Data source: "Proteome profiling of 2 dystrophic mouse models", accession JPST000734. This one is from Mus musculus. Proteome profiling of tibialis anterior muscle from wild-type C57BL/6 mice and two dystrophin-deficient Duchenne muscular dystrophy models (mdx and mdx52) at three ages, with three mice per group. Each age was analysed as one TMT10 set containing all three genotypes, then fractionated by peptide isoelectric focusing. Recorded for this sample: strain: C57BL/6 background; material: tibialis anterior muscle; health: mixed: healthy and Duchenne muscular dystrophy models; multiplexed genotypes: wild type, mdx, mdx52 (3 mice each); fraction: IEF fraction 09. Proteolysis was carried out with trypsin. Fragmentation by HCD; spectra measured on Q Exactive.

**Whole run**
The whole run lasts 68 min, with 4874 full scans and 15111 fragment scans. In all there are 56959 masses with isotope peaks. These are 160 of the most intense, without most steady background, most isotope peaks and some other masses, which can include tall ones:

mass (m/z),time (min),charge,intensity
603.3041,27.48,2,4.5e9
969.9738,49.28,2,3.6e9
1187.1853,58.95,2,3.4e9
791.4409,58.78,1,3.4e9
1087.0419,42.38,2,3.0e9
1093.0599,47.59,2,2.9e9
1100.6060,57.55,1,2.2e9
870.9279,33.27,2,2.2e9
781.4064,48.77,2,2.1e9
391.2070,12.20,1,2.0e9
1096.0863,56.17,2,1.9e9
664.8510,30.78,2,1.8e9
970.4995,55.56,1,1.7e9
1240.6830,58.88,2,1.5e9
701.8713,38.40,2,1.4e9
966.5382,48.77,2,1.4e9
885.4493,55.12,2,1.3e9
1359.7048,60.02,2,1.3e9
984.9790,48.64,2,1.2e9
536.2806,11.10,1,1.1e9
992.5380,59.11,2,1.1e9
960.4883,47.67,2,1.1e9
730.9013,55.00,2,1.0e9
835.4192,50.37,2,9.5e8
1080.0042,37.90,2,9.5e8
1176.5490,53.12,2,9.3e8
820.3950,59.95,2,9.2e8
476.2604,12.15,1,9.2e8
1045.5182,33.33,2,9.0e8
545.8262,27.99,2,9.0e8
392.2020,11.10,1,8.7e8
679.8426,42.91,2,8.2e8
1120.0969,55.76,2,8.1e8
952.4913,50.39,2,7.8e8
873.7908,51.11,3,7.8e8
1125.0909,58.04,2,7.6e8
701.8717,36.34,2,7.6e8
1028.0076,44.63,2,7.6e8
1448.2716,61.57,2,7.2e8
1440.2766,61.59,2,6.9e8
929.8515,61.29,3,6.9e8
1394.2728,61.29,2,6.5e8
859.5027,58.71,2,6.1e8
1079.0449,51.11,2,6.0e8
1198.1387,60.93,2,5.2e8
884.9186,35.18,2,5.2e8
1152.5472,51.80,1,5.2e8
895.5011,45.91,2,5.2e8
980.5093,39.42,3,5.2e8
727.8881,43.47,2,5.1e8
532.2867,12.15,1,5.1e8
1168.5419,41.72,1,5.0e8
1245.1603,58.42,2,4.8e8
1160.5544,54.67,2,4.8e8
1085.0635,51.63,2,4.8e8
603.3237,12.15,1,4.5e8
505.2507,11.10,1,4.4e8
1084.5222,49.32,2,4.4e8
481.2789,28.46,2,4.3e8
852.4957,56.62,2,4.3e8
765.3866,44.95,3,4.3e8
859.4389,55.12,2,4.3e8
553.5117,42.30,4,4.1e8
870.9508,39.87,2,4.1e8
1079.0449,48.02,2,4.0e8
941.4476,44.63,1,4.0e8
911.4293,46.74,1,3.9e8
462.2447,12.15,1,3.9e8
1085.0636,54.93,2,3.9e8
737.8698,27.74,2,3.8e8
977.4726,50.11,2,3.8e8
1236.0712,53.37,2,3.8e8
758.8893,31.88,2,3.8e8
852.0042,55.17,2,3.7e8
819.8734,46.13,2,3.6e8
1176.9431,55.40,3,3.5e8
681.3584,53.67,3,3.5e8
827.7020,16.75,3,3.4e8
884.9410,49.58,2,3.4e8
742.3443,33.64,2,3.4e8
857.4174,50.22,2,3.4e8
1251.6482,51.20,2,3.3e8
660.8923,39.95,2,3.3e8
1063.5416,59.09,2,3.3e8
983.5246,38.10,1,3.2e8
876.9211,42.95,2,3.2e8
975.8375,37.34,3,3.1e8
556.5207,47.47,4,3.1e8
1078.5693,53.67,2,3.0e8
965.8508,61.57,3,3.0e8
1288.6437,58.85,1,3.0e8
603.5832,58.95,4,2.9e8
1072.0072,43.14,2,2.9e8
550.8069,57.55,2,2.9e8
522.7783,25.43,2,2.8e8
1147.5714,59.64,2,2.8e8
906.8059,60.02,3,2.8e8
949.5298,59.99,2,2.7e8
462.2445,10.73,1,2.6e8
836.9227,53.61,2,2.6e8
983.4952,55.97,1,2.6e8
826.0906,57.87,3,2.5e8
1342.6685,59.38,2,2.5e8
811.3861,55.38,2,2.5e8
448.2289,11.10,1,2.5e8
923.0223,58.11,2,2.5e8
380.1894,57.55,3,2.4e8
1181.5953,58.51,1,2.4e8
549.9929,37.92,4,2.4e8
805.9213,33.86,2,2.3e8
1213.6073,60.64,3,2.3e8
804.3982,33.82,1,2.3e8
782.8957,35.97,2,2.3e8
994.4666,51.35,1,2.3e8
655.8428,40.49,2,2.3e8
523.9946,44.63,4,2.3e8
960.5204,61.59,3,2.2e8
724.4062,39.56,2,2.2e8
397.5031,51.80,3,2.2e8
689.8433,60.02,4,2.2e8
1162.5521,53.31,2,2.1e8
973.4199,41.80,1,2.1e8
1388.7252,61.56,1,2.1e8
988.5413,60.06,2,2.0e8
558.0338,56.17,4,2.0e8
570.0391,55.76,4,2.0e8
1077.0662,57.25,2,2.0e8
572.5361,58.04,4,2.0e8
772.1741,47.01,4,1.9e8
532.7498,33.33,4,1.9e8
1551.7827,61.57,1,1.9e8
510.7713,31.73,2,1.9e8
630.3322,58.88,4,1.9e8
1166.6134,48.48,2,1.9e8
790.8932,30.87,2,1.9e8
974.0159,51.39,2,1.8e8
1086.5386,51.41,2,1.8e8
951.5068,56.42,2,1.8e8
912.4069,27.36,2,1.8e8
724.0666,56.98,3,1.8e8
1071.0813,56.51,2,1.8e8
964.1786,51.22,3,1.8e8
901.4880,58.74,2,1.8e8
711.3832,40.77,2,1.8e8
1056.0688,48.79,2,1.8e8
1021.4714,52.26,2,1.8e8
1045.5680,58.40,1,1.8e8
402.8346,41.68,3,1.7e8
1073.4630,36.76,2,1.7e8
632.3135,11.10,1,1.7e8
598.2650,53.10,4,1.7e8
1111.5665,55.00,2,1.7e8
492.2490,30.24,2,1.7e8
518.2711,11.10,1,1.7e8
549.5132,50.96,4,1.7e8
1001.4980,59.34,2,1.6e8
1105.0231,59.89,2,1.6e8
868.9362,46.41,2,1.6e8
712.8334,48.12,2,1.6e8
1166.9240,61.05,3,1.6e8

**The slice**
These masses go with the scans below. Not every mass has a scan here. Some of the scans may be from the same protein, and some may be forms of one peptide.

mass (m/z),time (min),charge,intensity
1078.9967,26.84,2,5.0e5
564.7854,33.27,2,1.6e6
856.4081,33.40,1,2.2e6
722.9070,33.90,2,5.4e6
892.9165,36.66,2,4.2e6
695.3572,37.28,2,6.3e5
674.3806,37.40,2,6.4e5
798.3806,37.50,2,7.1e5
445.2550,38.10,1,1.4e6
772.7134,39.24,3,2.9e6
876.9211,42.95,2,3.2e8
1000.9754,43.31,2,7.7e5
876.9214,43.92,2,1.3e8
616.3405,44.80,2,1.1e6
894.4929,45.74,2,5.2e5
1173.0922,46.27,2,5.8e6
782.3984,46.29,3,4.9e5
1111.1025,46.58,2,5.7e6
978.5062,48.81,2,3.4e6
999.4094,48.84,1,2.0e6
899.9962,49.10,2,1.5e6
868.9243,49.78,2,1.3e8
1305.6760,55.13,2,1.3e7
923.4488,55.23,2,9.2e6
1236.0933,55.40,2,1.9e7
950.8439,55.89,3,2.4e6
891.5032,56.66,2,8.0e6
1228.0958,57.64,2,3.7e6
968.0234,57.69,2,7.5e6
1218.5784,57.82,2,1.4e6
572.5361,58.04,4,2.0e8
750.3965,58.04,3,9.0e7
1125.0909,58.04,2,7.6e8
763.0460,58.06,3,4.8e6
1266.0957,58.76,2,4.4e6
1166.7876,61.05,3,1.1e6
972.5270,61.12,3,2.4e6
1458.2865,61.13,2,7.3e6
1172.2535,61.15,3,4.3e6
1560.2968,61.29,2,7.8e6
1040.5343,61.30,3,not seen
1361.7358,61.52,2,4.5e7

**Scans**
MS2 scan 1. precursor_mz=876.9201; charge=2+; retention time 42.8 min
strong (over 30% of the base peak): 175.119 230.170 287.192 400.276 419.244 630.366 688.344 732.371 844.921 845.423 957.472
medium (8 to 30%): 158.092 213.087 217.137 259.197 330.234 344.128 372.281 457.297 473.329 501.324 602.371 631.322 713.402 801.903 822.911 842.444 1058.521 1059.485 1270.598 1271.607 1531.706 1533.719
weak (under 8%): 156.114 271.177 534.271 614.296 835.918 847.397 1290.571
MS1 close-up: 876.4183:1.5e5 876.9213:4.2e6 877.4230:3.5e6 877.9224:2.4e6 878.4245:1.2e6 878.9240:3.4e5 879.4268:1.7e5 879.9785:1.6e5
Interpretation: [TMT6plex]-GLTEM[Oxidation]EDTPDMLR
Estimated confidence: very strong, 99%
Next best: none
Fragment matches:
y1	175.119
y3	419.244
y4	534.271
y5	631.322
y6	732.371
y7	847.397
b1	287.192
b2	400.276
b3	501.324
b4	630.366
y1-NH3	158.092
y2-NH3	271.177
y5-NH3	614.296
y9-CH4SO	1059.485
b5-CH4SO	713.402
b6-CH4SO	842.444
b7-CH4SO	957.472
b8-CH4SO	1058.521
b10-CH4SO	1270.598
a1	259.197
a2	372.281
a3	473.329
a4	602.371
precursor-CH4SO++	844.921
internal PD	213.087
internal PDM	344.128
cleaved tag	230.170
precursor-CH4SO++ isotope	845.423
b10-CH4SO isotope	1271.607

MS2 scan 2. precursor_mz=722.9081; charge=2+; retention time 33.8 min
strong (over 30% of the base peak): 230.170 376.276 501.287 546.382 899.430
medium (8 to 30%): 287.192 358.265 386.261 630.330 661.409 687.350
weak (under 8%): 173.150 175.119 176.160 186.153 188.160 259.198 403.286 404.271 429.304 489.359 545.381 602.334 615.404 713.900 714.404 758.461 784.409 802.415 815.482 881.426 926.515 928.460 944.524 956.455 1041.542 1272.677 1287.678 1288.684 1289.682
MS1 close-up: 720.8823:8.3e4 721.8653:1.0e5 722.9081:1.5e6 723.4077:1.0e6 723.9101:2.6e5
Interpretation: [TMT6plex]-GVDEGPN[Deamidated]GLK[TMT6plex]
Estimated confidence: very strong, 99%
Next best: none
Fragment matches:
y1	376.276
y2	489.359
y3	546.382
y4	661.409
y5	758.461
y6	815.482
y7	944.524
b1	287.192
b2	386.261
b3	501.287
b4	630.330
b5	687.350
b6	784.409
b7	899.430
b8	956.455
y7-H2O	926.515
y8-H2O	1041.542
b7-H2O	881.426
a1	259.198
a2	358.265
a4	602.334
a8	928.460
precursor-H2O++	713.900
cleaved tag	230.170
precursor-H2O++ isotope	714.404

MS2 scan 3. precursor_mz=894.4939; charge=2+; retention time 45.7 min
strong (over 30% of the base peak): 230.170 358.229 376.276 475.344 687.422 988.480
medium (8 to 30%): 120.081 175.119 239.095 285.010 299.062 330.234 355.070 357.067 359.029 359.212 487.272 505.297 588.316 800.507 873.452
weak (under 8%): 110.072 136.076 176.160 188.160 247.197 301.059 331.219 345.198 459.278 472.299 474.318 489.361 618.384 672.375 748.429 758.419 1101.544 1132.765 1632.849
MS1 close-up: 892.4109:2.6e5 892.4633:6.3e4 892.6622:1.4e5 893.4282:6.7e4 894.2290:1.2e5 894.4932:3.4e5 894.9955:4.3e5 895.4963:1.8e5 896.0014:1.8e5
Interpretation: [TMT6plex]-QETGIDDIPDVK[TMT6plex]
Estimated confidence: very strong, 99%
Next best: none
Fragment matches:
y1	376.276
y2	475.344
y4	687.422
y5	800.507
b1	358.229
b2	487.272
b3	588.316
b5	758.419
b6	873.452
b7	988.480
a1	330.234
a2	459.278
cleaved tag	230.170

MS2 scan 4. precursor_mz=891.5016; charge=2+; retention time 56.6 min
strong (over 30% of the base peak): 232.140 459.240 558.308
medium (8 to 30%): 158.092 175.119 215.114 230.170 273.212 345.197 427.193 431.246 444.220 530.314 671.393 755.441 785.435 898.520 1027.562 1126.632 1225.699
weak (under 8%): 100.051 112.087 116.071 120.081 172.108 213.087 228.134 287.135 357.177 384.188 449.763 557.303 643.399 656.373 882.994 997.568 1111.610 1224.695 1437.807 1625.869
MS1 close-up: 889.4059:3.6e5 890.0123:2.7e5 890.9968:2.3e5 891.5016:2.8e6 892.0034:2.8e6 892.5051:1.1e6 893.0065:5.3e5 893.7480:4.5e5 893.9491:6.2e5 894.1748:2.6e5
Interpretation: [TMT6plex]-DNVINLEVVLPDGR
Estimated confidence: very strong, 99%
Next best: none
Fragment matches:
y1	175.119
y2	232.140
y4	444.220
y5	557.303
y6	656.373
y7	755.441
y9	997.568
y10	1111.610
y11	1224.695
y13	1437.807
b1	345.197
b2	459.240
b3	558.308
b4	671.393
b5	785.435
b6	898.520
b7	1027.562
b8	1126.632
b9	1225.699
y1-NH3	158.092
y2-NH3	215.114
y4-NH3	427.193
a2	431.246
a3	530.314
a4	643.399
precursor-NH3++	882.994
internal PD	213.087
internal IN	228.134
internal NLE	357.177
Imm-R-NH3	112.087
cleaved tag	230.170

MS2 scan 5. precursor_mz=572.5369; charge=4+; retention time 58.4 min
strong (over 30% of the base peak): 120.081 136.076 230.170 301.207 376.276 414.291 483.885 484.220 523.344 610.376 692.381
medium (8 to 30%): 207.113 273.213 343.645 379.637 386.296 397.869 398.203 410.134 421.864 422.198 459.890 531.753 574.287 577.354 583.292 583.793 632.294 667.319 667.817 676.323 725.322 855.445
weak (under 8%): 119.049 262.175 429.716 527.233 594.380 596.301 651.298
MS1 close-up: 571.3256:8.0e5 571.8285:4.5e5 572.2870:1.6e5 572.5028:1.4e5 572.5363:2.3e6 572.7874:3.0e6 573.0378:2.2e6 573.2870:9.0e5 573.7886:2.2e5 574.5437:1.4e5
Interpretation: [TMT6plex]-AIYDYIAADADEVSFK[TMT6plex] with a calcium ion in place of two protons (+37.947 Da) (unlocalised)
Estimated confidence: strong, 90%
Next best: none
Fragment matches:
y1	376.276
y2	523.344
y2++	262.175
y3	610.376
b1	301.207
b2	414.291
b3	577.354
b4	692.381
b5	855.445
y10-H2O++	651.298
a1	273.213
a2	386.296
Imm-F	120.081
Imm-Y	136.076
cleaved tag	230.170

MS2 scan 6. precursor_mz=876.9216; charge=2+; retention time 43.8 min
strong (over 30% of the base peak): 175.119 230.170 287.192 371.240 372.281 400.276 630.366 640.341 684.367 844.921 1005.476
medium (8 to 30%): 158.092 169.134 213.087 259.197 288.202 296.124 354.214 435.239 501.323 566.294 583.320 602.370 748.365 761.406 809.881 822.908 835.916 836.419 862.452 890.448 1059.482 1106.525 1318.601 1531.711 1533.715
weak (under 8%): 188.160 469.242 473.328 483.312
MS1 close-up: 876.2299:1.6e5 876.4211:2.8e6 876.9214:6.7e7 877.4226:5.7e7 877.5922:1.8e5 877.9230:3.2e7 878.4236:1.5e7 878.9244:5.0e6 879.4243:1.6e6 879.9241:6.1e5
The same precursor as scan 1. A modification may sit on another residue here, which would move the fragments between the two sites. Recurring here: scan 1's b1, b2, b3, b4 and y1.
Interpretation: [TMT6plex]-GLTEMEDTPDM[Oxidation]LR
Estimated confidence: very strong, 99%
Next best: none
Fragment matches:
y1	175.119
y2	288.202
y3	435.239
y6	748.365
b1	287.192
b2	400.276
b3	501.323
b4	630.366
b5	761.406
b6	890.448
b7	1005.476
b8	1106.525
b10	1318.601
y1-NH3	158.092
y3-CH4SO	371.240
y5-CH4SO	583.320
y6-CH4SO	684.367
y9-CH4SO	1059.482
b3-H2O	483.312
a1	259.197
a2	372.281
a3	473.328
a4	602.370
a6	862.452
precursor-CH4SO++	844.921
internal PD	213.087
cleaved tag	230.170

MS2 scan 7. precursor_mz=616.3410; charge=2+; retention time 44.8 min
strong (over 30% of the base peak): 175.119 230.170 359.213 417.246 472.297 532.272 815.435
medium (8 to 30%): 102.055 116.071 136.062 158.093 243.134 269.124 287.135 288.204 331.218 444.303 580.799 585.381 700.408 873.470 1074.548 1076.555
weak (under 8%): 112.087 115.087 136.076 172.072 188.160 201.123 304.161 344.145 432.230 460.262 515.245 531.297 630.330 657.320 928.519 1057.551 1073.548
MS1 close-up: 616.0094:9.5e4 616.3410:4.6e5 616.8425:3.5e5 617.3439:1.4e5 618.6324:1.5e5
Interpretation: [TMT6plex]-ELIDDIER
Estimated confidence: very strong, 99%
Next best: none
Fragment matches:
y1	175.119
y2	304.161
y3	417.246
y4	532.272
y7	873.470
b1	359.213
b2	472.297
b3	585.381
b4	700.408
b5	815.435
b6	928.519
y1-NH3	158.093
y2-NH3	287.135
y4-NH3	515.245
a1	331.218
a2	444.303
internal IE	243.134
internal IDD	344.145
Imm-E	102.055
Imm-R-NH3	112.087
cleaved tag	230.170

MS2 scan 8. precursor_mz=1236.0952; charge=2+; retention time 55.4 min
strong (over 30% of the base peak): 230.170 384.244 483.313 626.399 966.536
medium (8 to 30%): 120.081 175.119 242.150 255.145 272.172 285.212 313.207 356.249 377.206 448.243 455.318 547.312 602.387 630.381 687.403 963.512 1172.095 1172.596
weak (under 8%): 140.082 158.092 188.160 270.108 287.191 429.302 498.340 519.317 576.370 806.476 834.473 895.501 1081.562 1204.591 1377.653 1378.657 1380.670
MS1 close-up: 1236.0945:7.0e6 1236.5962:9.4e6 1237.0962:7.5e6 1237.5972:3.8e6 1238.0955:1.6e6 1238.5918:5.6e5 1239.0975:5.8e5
Interpretation: [TMT6plex]-M[Oxidation]AVFGFEM[Oxidation]SEDAGPDGALLPR
Estimated confidence: very strong, 99%
Next best: none
Fragment matches:
y1	175.119
y2	272.172
y4	498.340
y6	626.399
y9	895.501
y10	966.536
y11	1081.562
b1	377.206
b2	448.243
b3	547.312
y1-NH3	158.092
y2-NH3	255.145
y14-CH4SO	1380.670
b2-CH4SO	384.244
b3-CH4SO	483.313
b4-CH4SO	630.381
b5-CH4SO	687.403
b6-CH4SO	834.473
b7-CH4SO	963.512
a3	519.317
internal GAL	242.150
internal GPD	270.108
Imm-F	120.081
cleaved tag	230.170

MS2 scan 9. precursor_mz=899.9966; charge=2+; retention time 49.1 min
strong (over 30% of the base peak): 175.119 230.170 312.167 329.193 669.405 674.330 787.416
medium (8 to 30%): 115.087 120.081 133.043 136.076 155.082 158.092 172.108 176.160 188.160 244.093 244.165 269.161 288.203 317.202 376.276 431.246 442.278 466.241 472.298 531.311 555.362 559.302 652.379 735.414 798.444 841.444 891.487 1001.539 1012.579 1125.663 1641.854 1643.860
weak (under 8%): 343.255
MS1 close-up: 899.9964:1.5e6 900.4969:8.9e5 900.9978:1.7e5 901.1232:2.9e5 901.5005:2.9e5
Interpretation: [TMT6plex]-SNQDLITENLLPGR
Estimated confidence: very strong, 99%
Next best: none
Fragment matches:
y1	175.119
y3	329.193
y4	442.278
y5	555.362
y6	669.405
y7	798.444
y9	1012.579
y10	1125.663
b1	317.202
b2	431.246
b3	559.302
b4	674.330
b5	787.416
b7	1001.539
y1-NH3	158.092
y3-NH3	312.167
y6-NH3	652.379
a3	531.311
precursor-NH3++	891.487
internal PG	155.082
internal QD	244.093
cleaved tag	230.170

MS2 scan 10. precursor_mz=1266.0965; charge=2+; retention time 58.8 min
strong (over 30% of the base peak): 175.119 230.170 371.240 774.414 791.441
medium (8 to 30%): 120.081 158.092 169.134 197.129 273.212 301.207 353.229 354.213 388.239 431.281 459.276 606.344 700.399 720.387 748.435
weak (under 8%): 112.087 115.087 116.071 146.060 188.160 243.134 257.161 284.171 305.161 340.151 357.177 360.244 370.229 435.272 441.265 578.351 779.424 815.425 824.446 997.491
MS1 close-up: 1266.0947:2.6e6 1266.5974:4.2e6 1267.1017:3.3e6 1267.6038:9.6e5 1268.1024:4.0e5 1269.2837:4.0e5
Interpretation: [TMT6plex]-ASAFNSW[Trp->Kynurenin]FENAEEDLTDPVR
Estimated confidence: strong, 85%
Next best: none of these (very weak, 15%)
Fragment matches:
y1	175.119
y3	371.240
y6	700.399
y7	815.425
b1	301.207
b2	388.239
b3	459.276
b4	606.344
b5	720.387
b7	997.491
y1-NH3	158.092
y2-NH3	257.161
y3-H2O	353.229
y3-NH3	354.213
b2-H2O	370.229
b3-H2O	441.265
a1	273.212
a2	360.244
a3	431.281
a4	578.351
internal PV-CO	169.134
internal PV	197.129
Imm-R-NH3	112.087
Imm-F	120.081
cleaved tag	230.170

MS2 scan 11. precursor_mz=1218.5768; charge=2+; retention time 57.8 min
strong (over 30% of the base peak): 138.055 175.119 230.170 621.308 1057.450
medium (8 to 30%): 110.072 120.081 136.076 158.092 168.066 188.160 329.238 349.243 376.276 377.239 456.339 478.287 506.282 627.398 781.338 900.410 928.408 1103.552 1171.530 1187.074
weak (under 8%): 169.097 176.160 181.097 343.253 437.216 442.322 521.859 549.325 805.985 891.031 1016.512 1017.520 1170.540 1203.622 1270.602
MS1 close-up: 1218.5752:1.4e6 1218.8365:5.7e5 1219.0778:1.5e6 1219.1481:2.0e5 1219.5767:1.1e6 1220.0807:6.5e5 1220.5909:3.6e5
Interpretation: [TMT6plex]-FEDC[Carbamidomethyl]FEIVSPM[Oxidation]INATFDR
Estimated confidence: very strong, 99%
Next best: none
Fragment matches:
y1	175.119
y3	437.216
b1	377.239
b2	506.282
b3	621.308
b4	781.338
b5	928.408
b6	1057.450
b7	1170.540
y1-NH3	158.092
y9-CH4SO	1016.512
y10-CH4SO	1103.552
a1	349.243
a2	478.287
a5	900.410
Imm-F	120.081
cleaved tag	230.170

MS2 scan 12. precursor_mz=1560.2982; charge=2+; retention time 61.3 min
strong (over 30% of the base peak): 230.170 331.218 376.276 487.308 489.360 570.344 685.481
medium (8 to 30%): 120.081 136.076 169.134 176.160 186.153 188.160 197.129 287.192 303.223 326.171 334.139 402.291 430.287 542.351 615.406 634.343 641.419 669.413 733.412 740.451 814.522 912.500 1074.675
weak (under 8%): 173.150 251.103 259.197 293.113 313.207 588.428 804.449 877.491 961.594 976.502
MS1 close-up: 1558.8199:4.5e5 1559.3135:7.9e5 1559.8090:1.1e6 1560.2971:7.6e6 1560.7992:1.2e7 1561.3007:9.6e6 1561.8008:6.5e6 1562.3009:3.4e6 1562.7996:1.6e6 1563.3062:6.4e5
Interpretation: no confident match

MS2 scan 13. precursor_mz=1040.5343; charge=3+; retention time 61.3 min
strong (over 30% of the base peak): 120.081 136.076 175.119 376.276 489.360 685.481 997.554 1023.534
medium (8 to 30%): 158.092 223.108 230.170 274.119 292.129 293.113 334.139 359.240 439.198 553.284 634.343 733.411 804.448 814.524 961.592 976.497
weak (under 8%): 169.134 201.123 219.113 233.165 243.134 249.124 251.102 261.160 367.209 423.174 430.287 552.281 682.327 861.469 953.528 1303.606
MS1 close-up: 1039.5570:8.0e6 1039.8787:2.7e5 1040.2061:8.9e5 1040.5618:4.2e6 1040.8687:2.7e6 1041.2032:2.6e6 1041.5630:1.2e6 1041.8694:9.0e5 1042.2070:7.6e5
Interpretation: unknown

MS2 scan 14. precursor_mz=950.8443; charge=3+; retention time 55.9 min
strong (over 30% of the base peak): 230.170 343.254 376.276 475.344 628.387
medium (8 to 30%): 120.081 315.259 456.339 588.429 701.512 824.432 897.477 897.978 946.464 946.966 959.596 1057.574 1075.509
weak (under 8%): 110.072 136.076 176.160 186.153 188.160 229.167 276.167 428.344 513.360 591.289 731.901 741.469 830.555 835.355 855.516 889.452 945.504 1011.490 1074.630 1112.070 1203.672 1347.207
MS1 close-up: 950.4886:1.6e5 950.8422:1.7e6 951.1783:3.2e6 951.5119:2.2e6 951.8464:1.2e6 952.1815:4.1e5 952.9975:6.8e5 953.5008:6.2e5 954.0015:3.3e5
Interpretation: [TMT6plex]-ILGDINSDFTRADEDEEIIVK[TMT6plex]
Estimated confidence: very strong, 99%
Next best: none
Fragment matches:
y1	376.276
y2	475.344
y3	588.429
y4	701.512
y5	830.555
y6	959.596
y7	1074.630
y8	1203.672
y13++	897.477
y17++	1112.070
b1	343.254
b2	456.339
b3	513.360
b4	628.387
b5	741.469
b6	855.516
b8	1057.574
b13++	824.432
b15++	946.464
b17++	1075.509
a1	315.259
a2	428.344
Imm-F	120.081
cleaved tag	230.170
y13++ isotope	897.978
b15++ isotope	946.966

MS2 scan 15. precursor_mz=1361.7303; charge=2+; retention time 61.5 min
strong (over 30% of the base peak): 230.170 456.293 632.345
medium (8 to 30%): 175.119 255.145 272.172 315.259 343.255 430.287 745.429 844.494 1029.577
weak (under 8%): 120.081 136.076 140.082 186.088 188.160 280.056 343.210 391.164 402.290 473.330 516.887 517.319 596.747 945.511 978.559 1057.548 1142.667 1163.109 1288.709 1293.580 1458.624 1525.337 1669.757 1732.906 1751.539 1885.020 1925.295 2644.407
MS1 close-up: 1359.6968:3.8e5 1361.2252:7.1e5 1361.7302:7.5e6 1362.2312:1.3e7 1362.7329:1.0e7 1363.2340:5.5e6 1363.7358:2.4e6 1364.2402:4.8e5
Interpretation: [TMT6plex]-LSSDIVGQLYELTEVQFDLAPR
Estimated confidence: very strong, 99%
Next best: none
Fragment matches:
y1	175.119
y2	272.172
y3	343.210
y4	456.293
y8	945.511
b1	343.255
b2	430.287
b3	517.319
b4	632.345
b5	745.429
b6	844.494
b8	1029.577
b9	1142.667
y2-NH3	255.145
a1	315.259
a2	402.290
internal GQ	186.088
internal QFD	391.164
Imm-F	120.081
Imm-Y	136.076
cleaved tag	230.170

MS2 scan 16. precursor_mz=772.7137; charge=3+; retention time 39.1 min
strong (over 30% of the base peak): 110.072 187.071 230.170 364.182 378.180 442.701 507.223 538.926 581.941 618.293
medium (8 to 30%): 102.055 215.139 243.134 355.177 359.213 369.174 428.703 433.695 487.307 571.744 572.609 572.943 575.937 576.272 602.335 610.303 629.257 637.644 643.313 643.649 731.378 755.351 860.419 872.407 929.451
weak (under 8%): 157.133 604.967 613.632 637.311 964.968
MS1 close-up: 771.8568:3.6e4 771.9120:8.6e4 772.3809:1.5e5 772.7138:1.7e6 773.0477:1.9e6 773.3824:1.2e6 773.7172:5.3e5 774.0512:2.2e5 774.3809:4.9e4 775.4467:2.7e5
Interpretation: [TMT6plex]-ESGDHEEEDK[TMT6plex]EIAALEG
Estimated confidence: very strong, 99%
Next best: none
Fragment matches:
b1	359.213
b4	618.293
b5	755.351
b5++	378.180
b6++	442.701
b7++	507.223
b8++	571.744
b9++	629.257
b11++	872.407
y2-H2O	187.071
b5-H2O++	369.174
b6-H2O++	433.695
internal EI-CO	215.139
internal EI	243.134
internal K[TMT6plex]E	487.307
internal EDK[TMT6plex]	602.335
internal EEDK[TMT6plex]	731.378
Imm-E	102.055
Imm-H	110.072
cleaved tag	230.170

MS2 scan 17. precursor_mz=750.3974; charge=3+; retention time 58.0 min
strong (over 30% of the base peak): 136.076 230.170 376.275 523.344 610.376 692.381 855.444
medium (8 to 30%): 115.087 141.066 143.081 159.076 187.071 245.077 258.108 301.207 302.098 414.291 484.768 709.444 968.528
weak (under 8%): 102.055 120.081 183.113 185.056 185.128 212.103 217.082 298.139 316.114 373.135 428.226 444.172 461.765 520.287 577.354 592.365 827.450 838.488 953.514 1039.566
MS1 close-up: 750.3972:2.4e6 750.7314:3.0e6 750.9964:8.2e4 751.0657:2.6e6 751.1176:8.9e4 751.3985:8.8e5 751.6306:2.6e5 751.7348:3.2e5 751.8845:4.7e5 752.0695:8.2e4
Against scan 5, the neutral mass is about 37.95 Da lighter. The peaks in common include that scan's b1, b2, b3, b4, b5, y1, y2 and y3.
Interpretation: [TMT6plex]-AIYDYIAADADEVSFK[TMT6plex]
Estimated confidence: very strong, 99%
Next best: none
Fragment matches:
y1	376.275
y2	523.344
y3	610.376
y4	709.444
y5	838.488
y6	953.514
b1	301.207
b2	414.291
b3	577.354
b4	692.381
b5	855.444
b6	968.528
b7	1039.566
y3-H2O	592.365
a5	827.450
internal AA-CO	115.087
internal AA	143.081
internal AD-CO	159.076
internal IA	185.128
internal AD	187.071
internal DE-CO	217.082
internal DE	245.077
internal AAD	258.108
internal DAD	302.098
internal ADE	316.114
internal ADAD	373.135
Imm-E	102.055
Imm-F	120.081
Imm-Y	136.076
cleaved tag	230.170

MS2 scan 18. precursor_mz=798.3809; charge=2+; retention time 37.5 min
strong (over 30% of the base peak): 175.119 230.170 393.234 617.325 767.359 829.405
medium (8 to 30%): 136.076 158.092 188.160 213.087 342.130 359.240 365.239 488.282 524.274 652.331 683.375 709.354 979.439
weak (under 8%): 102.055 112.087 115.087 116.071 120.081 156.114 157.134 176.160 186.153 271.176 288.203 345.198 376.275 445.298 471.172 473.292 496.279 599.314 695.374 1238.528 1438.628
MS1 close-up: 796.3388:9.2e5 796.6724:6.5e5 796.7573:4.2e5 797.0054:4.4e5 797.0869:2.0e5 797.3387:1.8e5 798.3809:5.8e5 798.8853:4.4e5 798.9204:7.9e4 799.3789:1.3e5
Interpretation: [TMT6plex]-YMQDPDEEALR
Estimated confidence: very strong, 99%
Next best: none
Fragment matches:
y1	175.119
y2	288.203
y3	359.240
y4	488.282
y5	617.325
y7	829.405
b1	393.234
b2	524.274
b3	652.331
b4	767.359
b6	979.439
y1-NH3	158.092
y2-NH3	271.176
y5-H2O	599.314
a1	365.239
a2	496.279
internal DP	213.087
internal PDE	342.130
internal PDEE	471.172
Imm-E	102.055
Imm-R-NH3	112.087
Imm-Y	136.076
cleaved tag	230.170

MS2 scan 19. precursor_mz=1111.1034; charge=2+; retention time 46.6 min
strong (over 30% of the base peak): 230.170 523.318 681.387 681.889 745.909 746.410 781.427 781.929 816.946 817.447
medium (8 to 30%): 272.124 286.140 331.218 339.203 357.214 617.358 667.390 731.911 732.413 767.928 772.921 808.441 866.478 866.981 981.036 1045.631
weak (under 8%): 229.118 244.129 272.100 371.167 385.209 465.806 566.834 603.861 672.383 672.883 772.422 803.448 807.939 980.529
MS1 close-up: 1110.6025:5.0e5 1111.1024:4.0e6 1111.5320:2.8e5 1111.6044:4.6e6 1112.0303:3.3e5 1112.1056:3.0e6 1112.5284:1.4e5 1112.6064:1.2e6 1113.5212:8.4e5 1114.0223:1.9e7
Interpretation: [TMT6plex]-TLK[TMT6plex]EDSTQEAAVLN[Deamidated]GVS
Estimated confidence: moderate, 80%
Next best: none of these (very weak, 20%)
Fragment matches:
b1	331.218
b5	1045.631
b8++	681.387
b9++	745.909
b10++	781.427
b11++	816.946
b12++	866.478
b14++	980.529
y3-H2O	244.129
b8-H2O++	672.383
b10-H2O++	772.422
b10-NH3++	772.921
b11-H2O++	807.939
internal EAA	272.124
internal LN[Deamidated]G	286.140
internal VLN[Deamidated]G	385.209
cleaved tag	230.170
b8-H2O++ isotope	672.883
b8++ isotope	681.889
b9++ isotope	746.410
b10++ isotope	781.929
b11++ isotope	817.447
b12++ isotope	866.981
b14++ isotope	981.036

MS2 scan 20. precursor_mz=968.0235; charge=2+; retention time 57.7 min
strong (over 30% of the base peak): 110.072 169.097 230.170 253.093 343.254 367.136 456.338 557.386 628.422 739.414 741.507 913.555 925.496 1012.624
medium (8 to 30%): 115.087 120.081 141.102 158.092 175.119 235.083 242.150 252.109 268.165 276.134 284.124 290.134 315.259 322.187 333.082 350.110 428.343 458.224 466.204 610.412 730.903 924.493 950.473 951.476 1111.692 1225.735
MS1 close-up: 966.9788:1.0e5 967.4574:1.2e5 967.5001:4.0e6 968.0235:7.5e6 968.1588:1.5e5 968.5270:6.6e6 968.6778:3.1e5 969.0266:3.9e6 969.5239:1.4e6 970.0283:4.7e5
Interpretation: [TMT6plex]-LITAIGDVVNHDPAVGD
Estimated confidence: very strong, 99%
Next best: none
Fragment matches:
y3	290.134
y5	458.224
b1	343.254
b2	456.338
b3	557.386
b4	628.422
b5	741.507
b7	913.555
b8	1012.624
b9	1111.692
b10	1225.735
b12++	739.414
b4-H2O	610.412
b12-NH3++	730.903
a1	315.259
a2	428.343
internal PA-CO	141.102
internal PA	169.097
internal AIG	242.150
internal NH	252.109
internal HD	253.093
internal PAV	268.165
internal DPA	284.124
internal NHD	367.136
internal VNHD	466.204
Imm-H	110.072
cleaved tag	230.170

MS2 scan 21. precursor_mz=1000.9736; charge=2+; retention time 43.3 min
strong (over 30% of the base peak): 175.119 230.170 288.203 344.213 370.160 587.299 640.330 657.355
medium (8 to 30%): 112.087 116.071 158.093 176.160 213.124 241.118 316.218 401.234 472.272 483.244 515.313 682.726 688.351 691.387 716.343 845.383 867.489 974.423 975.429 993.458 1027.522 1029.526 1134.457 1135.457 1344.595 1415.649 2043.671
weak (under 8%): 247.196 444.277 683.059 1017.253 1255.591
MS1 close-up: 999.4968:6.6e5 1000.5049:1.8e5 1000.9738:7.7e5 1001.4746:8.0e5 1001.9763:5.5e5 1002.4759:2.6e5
Interpretation: [TMT6plex]-NGADEEEC[Carbamidomethyl]PLPE[Methyl]EIR
Estimated confidence: weak, 45%
Next best: [TMT6plex]-NGADEEEC[Carbamidomethyl]PLPEE[Methyl]IR (weak, 45%)
Fragment matches for the leading candidate:
y1	175.119
y2	288.203
y5	657.355
y7	867.489
y8	1027.522
b1	344.213
b2	401.234
b3	472.272
b4	587.299
b5	716.343
b6	845.383
b7	974.423
b8	1134.457
b10	1344.595
y1-NH3	158.093
y5-NH3	640.330
a1	316.218
a3	444.277
internal PE[Methyl]-CO	213.124
internal PE[Methyl]	241.118
internal PE[Methyl]E	370.160
internal LPE[Methyl]E	483.244
Imm-R-NH3	112.087
cleaved tag	230.170
b8 isotope	1135.457

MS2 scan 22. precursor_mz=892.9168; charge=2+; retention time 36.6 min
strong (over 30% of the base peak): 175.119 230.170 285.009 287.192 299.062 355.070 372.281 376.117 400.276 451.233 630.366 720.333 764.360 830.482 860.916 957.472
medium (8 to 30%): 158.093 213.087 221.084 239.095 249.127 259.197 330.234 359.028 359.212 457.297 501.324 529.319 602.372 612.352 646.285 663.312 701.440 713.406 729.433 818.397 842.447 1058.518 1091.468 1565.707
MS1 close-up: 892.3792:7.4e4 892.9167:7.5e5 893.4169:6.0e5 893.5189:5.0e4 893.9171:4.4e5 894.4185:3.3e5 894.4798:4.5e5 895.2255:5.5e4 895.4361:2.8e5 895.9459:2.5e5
Relative to scan 6, the neutral mass is about 31.99 Da heavier. The peaks in common include scan 6's b1, b2, b3, b4 and y1.
Interpretation: [TMT6plex]-GLTEM[Oxidation]EDTPDM[Dioxidation]LR
Estimated confidence: strong, 85%
Next best: none of these (very weak, 15%)
Fragment matches:
y1	175.119
y3	451.233
y5	663.312
y6	764.360
b1	287.192
b2	400.276
b3	501.324
b4	630.366
y1-NH3	158.093
y5-NH3	646.285
y9-CH4SO	1091.468
b4-H2O	612.352
b5-CH4SO	713.406
b6-CH4SO	842.447
b7-CH4SO	957.472
b8-CH4SO	1058.518
a1	259.197
a2	372.281
a4	602.372
precursor-CH4SO++	860.916
internal PD	213.087
internal PDM[Dioxidation]	376.117
cleaved tag	230.170

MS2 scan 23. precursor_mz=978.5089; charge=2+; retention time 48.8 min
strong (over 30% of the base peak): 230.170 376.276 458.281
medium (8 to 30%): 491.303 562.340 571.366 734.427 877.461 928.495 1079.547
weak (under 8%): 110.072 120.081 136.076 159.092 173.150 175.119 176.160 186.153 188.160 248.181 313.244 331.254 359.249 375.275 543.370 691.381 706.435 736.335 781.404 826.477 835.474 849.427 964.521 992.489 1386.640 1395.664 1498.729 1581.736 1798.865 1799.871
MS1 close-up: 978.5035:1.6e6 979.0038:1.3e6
Interpretation: [TMT6plex]-K[Succinyl]LYTEDWEADK[TMT6plex]
Estimated confidence: strong, 90%
Next best: none
Fragment matches:
y1	376.276
y2	491.303
y3	562.340
y4	691.381
y5	877.461
y6	992.489
y10	1498.729
b1	458.281
b2	571.366
b3	734.427
b4	835.474
b5	964.521
b6	1079.547
y1-NH3	359.249
a2	543.370
a3	706.435
Imm-Y	136.076
Imm-W	159.092
cleaved tag	230.170

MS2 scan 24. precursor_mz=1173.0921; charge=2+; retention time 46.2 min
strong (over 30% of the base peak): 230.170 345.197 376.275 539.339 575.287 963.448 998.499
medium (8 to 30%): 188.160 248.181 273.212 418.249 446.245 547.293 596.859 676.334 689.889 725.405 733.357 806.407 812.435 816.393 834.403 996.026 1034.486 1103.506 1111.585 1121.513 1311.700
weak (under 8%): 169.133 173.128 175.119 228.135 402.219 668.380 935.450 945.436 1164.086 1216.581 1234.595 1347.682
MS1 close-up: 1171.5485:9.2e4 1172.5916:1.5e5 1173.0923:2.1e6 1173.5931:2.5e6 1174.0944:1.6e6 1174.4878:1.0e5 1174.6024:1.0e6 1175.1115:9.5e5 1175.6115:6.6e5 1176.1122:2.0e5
Interpretation: [TMT6plex]-DTETGTEASILGESGEYK[TMT6plex]
Estimated confidence: very strong, 99%
Next best: none
Fragment matches:
y1	376.275
y2	539.339
y3	668.380
y4	725.405
y5	812.435
y7	998.499
y8	1111.585
y10	1311.700
b1	345.197
b2	446.245
b3	575.287
b4	676.334
b5	733.357
b6	834.403
b7	963.448
b8	1034.486
b9	1121.513
b10	1234.595
b11	1347.682
b6-H2O	816.393
b7-H2O	945.436
b9-H2O	1103.506
b10-H2O	1216.581
a2	418.249
a3	547.293
a6	806.407
a7	935.450
precursor-H2O++	1164.086
cleaved tag	230.170

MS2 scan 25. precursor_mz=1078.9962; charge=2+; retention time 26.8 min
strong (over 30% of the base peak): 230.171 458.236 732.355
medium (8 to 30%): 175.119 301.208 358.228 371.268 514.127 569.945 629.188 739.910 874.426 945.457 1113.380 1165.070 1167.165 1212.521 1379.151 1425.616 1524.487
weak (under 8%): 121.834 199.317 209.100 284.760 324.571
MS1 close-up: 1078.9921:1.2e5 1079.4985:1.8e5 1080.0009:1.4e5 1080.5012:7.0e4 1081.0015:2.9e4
Interpretation: [TMT6plex]-AGVC[Carbamidomethyl]DAAAPGEGGGGGADGPER
Estimated confidence: strong, 90%
Next best: none
Fragment matches:
y1	175.119
y4	458.236
y14	1212.521
y17	1425.616
b1	301.208
b2	358.228
b5	732.355
b7	874.426
b8	945.457
cleaved tag	230.171

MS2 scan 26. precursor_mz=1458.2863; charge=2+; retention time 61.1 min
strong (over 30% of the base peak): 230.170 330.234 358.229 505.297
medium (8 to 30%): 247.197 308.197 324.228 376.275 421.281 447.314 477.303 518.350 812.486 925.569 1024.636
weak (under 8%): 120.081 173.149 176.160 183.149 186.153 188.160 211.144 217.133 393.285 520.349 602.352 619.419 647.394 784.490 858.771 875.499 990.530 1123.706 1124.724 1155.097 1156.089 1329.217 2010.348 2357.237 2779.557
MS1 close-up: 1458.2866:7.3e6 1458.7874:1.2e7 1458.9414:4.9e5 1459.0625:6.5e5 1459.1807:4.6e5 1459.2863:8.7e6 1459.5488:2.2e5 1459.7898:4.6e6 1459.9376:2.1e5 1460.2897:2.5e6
Interpretation: [TMT6plex]-QFPPILVVLASAESEDDVEEAAK[TMT6plex]
Estimated confidence: very strong, 99%
Next best: none
Fragment matches:
y1	376.275
y2	447.314
y3	518.350
y4	647.394
y6	875.499
y7	990.530
b1	358.229
b2	505.297
b3	602.352
b5	812.486
b6	925.569
b7	1024.636
b8	1123.706
a1	330.234
a2	477.303
a5	784.490
internal PI-CO	183.149
internal PI	211.144
internal PPI	308.197
internal PIL	324.228
internal PPIL	421.281
internal PPILV	520.349
internal PPILVV	619.419
Imm-F	120.081
cleaved tag	230.170

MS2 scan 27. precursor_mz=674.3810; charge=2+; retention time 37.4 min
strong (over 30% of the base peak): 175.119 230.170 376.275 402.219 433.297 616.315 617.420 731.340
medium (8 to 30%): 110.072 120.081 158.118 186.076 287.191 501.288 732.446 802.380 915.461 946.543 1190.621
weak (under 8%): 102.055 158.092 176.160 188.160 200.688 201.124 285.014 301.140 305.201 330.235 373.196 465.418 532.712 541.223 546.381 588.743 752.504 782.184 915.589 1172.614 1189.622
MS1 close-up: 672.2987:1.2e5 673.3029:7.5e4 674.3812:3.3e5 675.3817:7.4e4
Interpretation: [TMT6plex]-GDVDDALGK[TMT6plex]
Estimated confidence: very strong, 99%
Next best: none
Fragment matches:
y1	376.275
y2	433.297
y3	546.381
y4	617.420
y5	732.446
y7	946.543
b1	287.191
b2	402.219
b3	501.288
b4	616.315
b5	731.340
b6	802.380
b7	915.461
cleaved tag	230.170

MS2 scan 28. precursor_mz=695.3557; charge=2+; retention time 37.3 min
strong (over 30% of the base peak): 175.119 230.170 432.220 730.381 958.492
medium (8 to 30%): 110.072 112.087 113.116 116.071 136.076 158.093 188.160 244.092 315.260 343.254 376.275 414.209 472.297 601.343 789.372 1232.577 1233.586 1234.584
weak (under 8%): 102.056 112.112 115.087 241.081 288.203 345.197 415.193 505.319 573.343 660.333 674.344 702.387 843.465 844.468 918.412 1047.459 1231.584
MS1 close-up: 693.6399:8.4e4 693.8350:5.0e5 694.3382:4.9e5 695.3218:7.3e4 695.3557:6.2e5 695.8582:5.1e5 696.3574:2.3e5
Interpretation: [TMT6plex]-LEEELDQER
Estimated confidence: very strong, 99%
Next best: none
Fragment matches:
y1	175.119
y3	432.220
y5	660.333
y6	789.372
y7	918.412
y8	1047.459
b1	343.254
b2	472.297
b3	601.343
b4	730.381
b5	843.465
b6	958.492
y1-NH3	158.093
y3-H2O	414.209
y3-NH3	415.193
a1	315.260
a3	573.343
a4	702.387
internal DQ	244.092
Imm-E	102.056
Imm-R-NH3	112.087
cleaved tag	230.170

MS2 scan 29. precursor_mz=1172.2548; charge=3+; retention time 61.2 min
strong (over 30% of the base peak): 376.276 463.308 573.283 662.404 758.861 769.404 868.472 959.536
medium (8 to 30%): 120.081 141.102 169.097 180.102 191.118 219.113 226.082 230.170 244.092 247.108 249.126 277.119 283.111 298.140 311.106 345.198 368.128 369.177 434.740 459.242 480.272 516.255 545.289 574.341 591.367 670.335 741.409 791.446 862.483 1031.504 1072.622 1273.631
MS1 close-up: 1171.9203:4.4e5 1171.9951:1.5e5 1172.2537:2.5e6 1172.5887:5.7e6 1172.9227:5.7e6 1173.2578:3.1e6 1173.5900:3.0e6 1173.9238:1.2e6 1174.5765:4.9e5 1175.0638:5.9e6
Interpretation: [TMT6plex]-DNNPVVM[Dioxidation]LENELM[Oxidation]YGVAFELPAEAQSK[TMT6plex]
Estimated confidence: strong, 90%
Next best: none
Fragment matches:
y1	376.276
y2	463.308
y3	591.367
y4	662.404
y5	791.446
y6	862.483
y7	959.536
y7++	480.272
y8	1072.622
b1	345.198
b2	459.242
b3	573.283
b4	670.335
b5	769.404
b6	868.472
b7	1031.504
b9	1273.631
y3-NH3	574.341
a3	545.289
a5	741.409
internal PA-CO	141.102
internal PA	169.097
internal AF-CO	191.118
internal AF	219.113
internal EN-H2O	226.082
internal EN	244.092
internal M[Dioxidation]L-CO	249.126
internal M[Dioxidation]L	277.119
internal M[Oxidation]Y-CO	283.111
internal PAE	298.140
internal M[Oxidation]Y	311.106
internal M[Oxidation]YG	368.128
internal PAEA	369.177
Imm-F	120.081
cleaved tag	230.170

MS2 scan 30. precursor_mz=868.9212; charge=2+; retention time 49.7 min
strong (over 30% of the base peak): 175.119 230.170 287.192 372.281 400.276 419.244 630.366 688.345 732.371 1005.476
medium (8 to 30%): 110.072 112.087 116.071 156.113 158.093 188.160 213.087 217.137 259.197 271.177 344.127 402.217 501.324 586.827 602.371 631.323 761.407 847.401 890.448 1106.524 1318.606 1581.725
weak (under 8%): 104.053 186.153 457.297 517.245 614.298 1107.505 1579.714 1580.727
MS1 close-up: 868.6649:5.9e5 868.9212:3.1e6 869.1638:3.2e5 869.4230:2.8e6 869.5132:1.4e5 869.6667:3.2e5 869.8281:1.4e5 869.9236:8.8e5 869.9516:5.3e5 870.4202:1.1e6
Against scan 1, this peptide measures about 16.00 Da lighter. Shared peaks include scan 1's b2, b3, b4, y1, y3, y5, y6 and y7.
Interpretation: [TMT6plex]-GLTEMEDTPDMLR
Estimated confidence: very strong, 99%
Next best: none
Fragment matches:
y1	175.119
y3	419.244
y5	631.323
y6	732.371
y7	847.401
b1	287.192
b2	400.276
b3	501.324
b4	630.366
b5	761.407
b6	890.448
b7	1005.476
b8	1106.524
b10	1318.606
y1-NH3	158.093
y2-NH3	271.177
y3-NH3	402.217
y4-NH3	517.245
y5-NH3	614.298
a1	259.197
a2	372.281
a4	602.371
internal PD	213.087
internal PDM	344.127
Imm-M	104.053
Imm-R-NH3	112.087
cleaved tag	230.170

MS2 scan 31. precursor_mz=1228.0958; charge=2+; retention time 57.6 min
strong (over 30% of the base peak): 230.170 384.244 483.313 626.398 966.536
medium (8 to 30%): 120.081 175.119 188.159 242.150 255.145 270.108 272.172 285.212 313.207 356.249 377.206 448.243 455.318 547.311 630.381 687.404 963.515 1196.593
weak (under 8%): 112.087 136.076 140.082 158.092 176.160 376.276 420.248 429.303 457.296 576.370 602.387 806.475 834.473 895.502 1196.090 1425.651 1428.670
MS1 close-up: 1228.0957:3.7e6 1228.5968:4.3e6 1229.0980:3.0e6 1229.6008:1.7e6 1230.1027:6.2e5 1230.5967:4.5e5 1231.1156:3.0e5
Compared with scan 8, the neutral mass is about 16.00 Da lighter. Shared peaks include scan 8's b1, b2, b3, y1, y2, y6, y9 and y10.
Interpretation: [TMT6plex]-M[Oxidation]AVFGFEMSEDAGPDGALLPR
Estimated confidence: strong, 90%
Next best: none
Fragment matches:
y1	175.119
y2	272.172
y6	626.398
y9	895.502
y10	966.536
y14	1428.670
b1	377.206
b2	448.243
b3	547.311
y1-NH3	158.092
y2-NH3	255.145
b2-CH4SO	384.244
b3-CH4SO	483.313
b4-CH4SO	630.381
b5-CH4SO	687.404
b6-CH4SO	834.473
b7-CH4SO	963.515
b11-CH4SO	1425.651
a2	420.248
precursor-CH4SO++	1196.090
internal GAL	242.150
internal GPD	270.108
Imm-R-NH3	112.087
Imm-F	120.081
cleaved tag	230.170
precursor-CH4SO++ isotope	1196.593

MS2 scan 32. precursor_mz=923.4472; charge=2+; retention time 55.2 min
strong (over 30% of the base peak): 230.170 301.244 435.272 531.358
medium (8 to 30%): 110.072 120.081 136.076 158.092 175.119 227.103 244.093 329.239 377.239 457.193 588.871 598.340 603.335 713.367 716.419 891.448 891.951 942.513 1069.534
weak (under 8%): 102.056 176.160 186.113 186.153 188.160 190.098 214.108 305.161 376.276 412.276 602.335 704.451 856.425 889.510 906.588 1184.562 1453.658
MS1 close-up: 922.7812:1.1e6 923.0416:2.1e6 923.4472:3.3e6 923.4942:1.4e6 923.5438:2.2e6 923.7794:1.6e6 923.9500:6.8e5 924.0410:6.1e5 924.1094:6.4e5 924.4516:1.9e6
Interpretation: [TMT6plex]-VM[Oxidation]ADDE[Methyl]FTQDLFR
Estimated confidence: very weak, 30%
Next best: [TMT6plex]-VM[Oxidation]ADDEFTQD[Methyl]LFR (very weak, 5%); none of these (moderate, 65%)
Fragment matches for the leading candidate:
y1	175.119
y3	435.272
y8	1069.534
y9	1184.562
b1	329.239
y1-NH3	158.092
y2-NH3	305.161
y12-CH4SO	1453.658
b2-CH4SO	412.276
b4-CH4SO	598.340
b5-CH4SO	713.367
b6-CH4SO	856.425
a1	301.244
precursor-CH4SO++	891.448
Imm-F	120.081
cleaved tag	230.170
precursor-CH4SO++ isotope	891.951

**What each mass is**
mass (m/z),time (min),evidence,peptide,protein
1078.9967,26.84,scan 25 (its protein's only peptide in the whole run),[TMT6plex]-AGVC[Carbamidomethyl]DAAAPGEGGGGGADGPER,Tapt1 (rests on one peptide)
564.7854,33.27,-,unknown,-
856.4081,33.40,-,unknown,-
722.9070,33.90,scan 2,[TMT6plex]-GVDEGPN[Deamidated]GLK[TMT6plex],Gpd1
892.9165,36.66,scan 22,[TMT6plex]-GLTEM[Oxidation]EDTPDM[Dioxidation]LR,Neb
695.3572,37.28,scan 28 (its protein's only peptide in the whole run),[TMT6plex]-LEEELDQER,Arhgap22 (rests on one peptide)
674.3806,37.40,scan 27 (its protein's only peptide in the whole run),[TMT6plex]-GDVDDALGK[TMT6plex],Edem3 (rests on one peptide)
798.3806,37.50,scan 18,[TMT6plex]-YMQDPDEEALR,Ldb3
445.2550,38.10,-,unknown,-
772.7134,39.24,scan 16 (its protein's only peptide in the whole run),[TMT6plex]-ESGDHEEEDK[TMT6plex]EIAALEG,Hdgf (rests on one peptide)
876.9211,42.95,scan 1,[TMT6plex]-GLTEM[Oxidation]EDTPDMLR,Neb
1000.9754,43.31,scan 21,[TMT6plex]-NGADEEEC[Carbamidomethyl]PLPE[Methyl]EIR (site uncertain),Ryr1
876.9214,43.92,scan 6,[TMT6plex]-GLTEMEDTPDM[Oxidation]LR,Neb
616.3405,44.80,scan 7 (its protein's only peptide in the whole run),[TMT6plex]-ELIDDIER,Cyth3 (rests on one peptide)
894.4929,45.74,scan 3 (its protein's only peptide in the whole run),[TMT6plex]-QETGIDDIPDVK[TMT6plex],Lrrc8c (rests on one peptide)
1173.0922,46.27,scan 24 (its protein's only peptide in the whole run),[TMT6plex]-DTETGTEASILGESGEYK[TMT6plex],Ptrh2 (rests on one peptide)
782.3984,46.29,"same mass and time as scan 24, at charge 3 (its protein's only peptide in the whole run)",[TMT6plex]-DTETGTEASILGESGEYK[TMT6plex],Ptrh2 (rests on one peptide)
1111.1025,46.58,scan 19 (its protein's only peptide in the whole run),[TMT6plex]-TLK[TMT6plex]EDSTQEAAVLN[Deamidated]GVS (uncertain),"Fxr1, if the peptide is right (rests on one peptide)"
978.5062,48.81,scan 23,[TMT6plex]-K[Succinyl]LYTEDWEADK[TMT6plex],Neb
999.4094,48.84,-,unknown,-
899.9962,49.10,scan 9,[TMT6plex]-SNQDLITENLLPGR,Ryr1
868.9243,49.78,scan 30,[TMT6plex]-GLTEMEDTPDMLR,Neb
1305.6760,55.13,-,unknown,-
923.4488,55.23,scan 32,[TMT6plex]-VM[Oxidation]ADDE[Methyl]FTQDLFR (only a guess),"Ryr1, if the peptide is right"
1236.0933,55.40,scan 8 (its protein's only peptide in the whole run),[TMT6plex]-M[Oxidation]AVFGFEM[Oxidation]SEDAGPDGALLPR,Mvp (rests on one peptide)
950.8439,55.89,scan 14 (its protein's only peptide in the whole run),[TMT6plex]-ILGDINSDFTRADEDEEIIVK[TMT6plex],Ccz1 (rests on one peptide)
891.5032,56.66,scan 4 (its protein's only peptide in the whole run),[TMT6plex]-DNVINLEVVLPDGR,Ldhd (rests on one peptide)
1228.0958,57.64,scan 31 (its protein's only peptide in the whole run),[TMT6plex]-M[Oxidation]AVFGFEMSEDAGPDGALLPR,Mvp (rests on one peptide)
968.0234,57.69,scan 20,[TMT6plex]-LITAIGDVVNHDPAVGD,Pygm
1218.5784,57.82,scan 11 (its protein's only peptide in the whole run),[TMT6plex]-FEDC[Carbamidomethyl]FEIVSPM[Oxidation]INATFDR,Gucy1a2 (rests on one peptide)
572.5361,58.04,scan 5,"[TMT6plex]-AIYDYIAADADEVSFK[TMT6plex], carrying a calcium ion in place of two protons (+37.947 Da) at an undetermined site",Neb
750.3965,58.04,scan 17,[TMT6plex]-AIYDYIAADADEVSFK[TMT6plex],Neb
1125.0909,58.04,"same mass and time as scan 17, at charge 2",[TMT6plex]-AIYDYIAADADEVSFK[TMT6plex],Neb
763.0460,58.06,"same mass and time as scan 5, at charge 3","[TMT6plex]-AIYDYIAADADEVSFK[TMT6plex] plus a calcium ion in place of two protons (+37.947 Da), site not determined",Neb
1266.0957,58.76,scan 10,[TMT6plex]-ASAFNSW[Trp->Kynurenin]FENAEEDLTDPVR,Sptan1
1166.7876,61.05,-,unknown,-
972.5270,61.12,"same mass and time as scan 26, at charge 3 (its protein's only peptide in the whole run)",[TMT6plex]-QFPPILVVLASAESEDDVEEAAK[TMT6plex],Col6a6 (or a close relative) (rests on one peptide)
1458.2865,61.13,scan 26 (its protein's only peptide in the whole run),[TMT6plex]-QFPPILVVLASAESEDDVEEAAK[TMT6plex],Col6a6 (or a close relative) (rests on one peptide)
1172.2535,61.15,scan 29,[TMT6plex]-DNNPVVM[Dioxidation]LENELM[Oxidation]YGVAFELPAEAQSK[TMT6plex],Pdhb
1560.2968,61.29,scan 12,unknown,-
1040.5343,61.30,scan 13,unknown,-
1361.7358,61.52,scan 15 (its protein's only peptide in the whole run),[TMT6plex]-LSSDIVGQLYELTEVQFDLAPR,Fyco1 (rests on one peptide)

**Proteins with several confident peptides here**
- Scans 1, 5, 6, 17, 22, 23 and 30: 3 peptides of Nebulin (Neb, A0A571BF58). These scans cover residues 200-210, 6745-6757 and 7471-7486 of its 7523 residues.
- Scans 9 and 21: 2 peptides of Ryanodine receptor 1 (Ryr1, E9PZQ0). These scans cover residues 617-630 and 2015-2029 of its 5035 residues. Scan 32 may belong here too.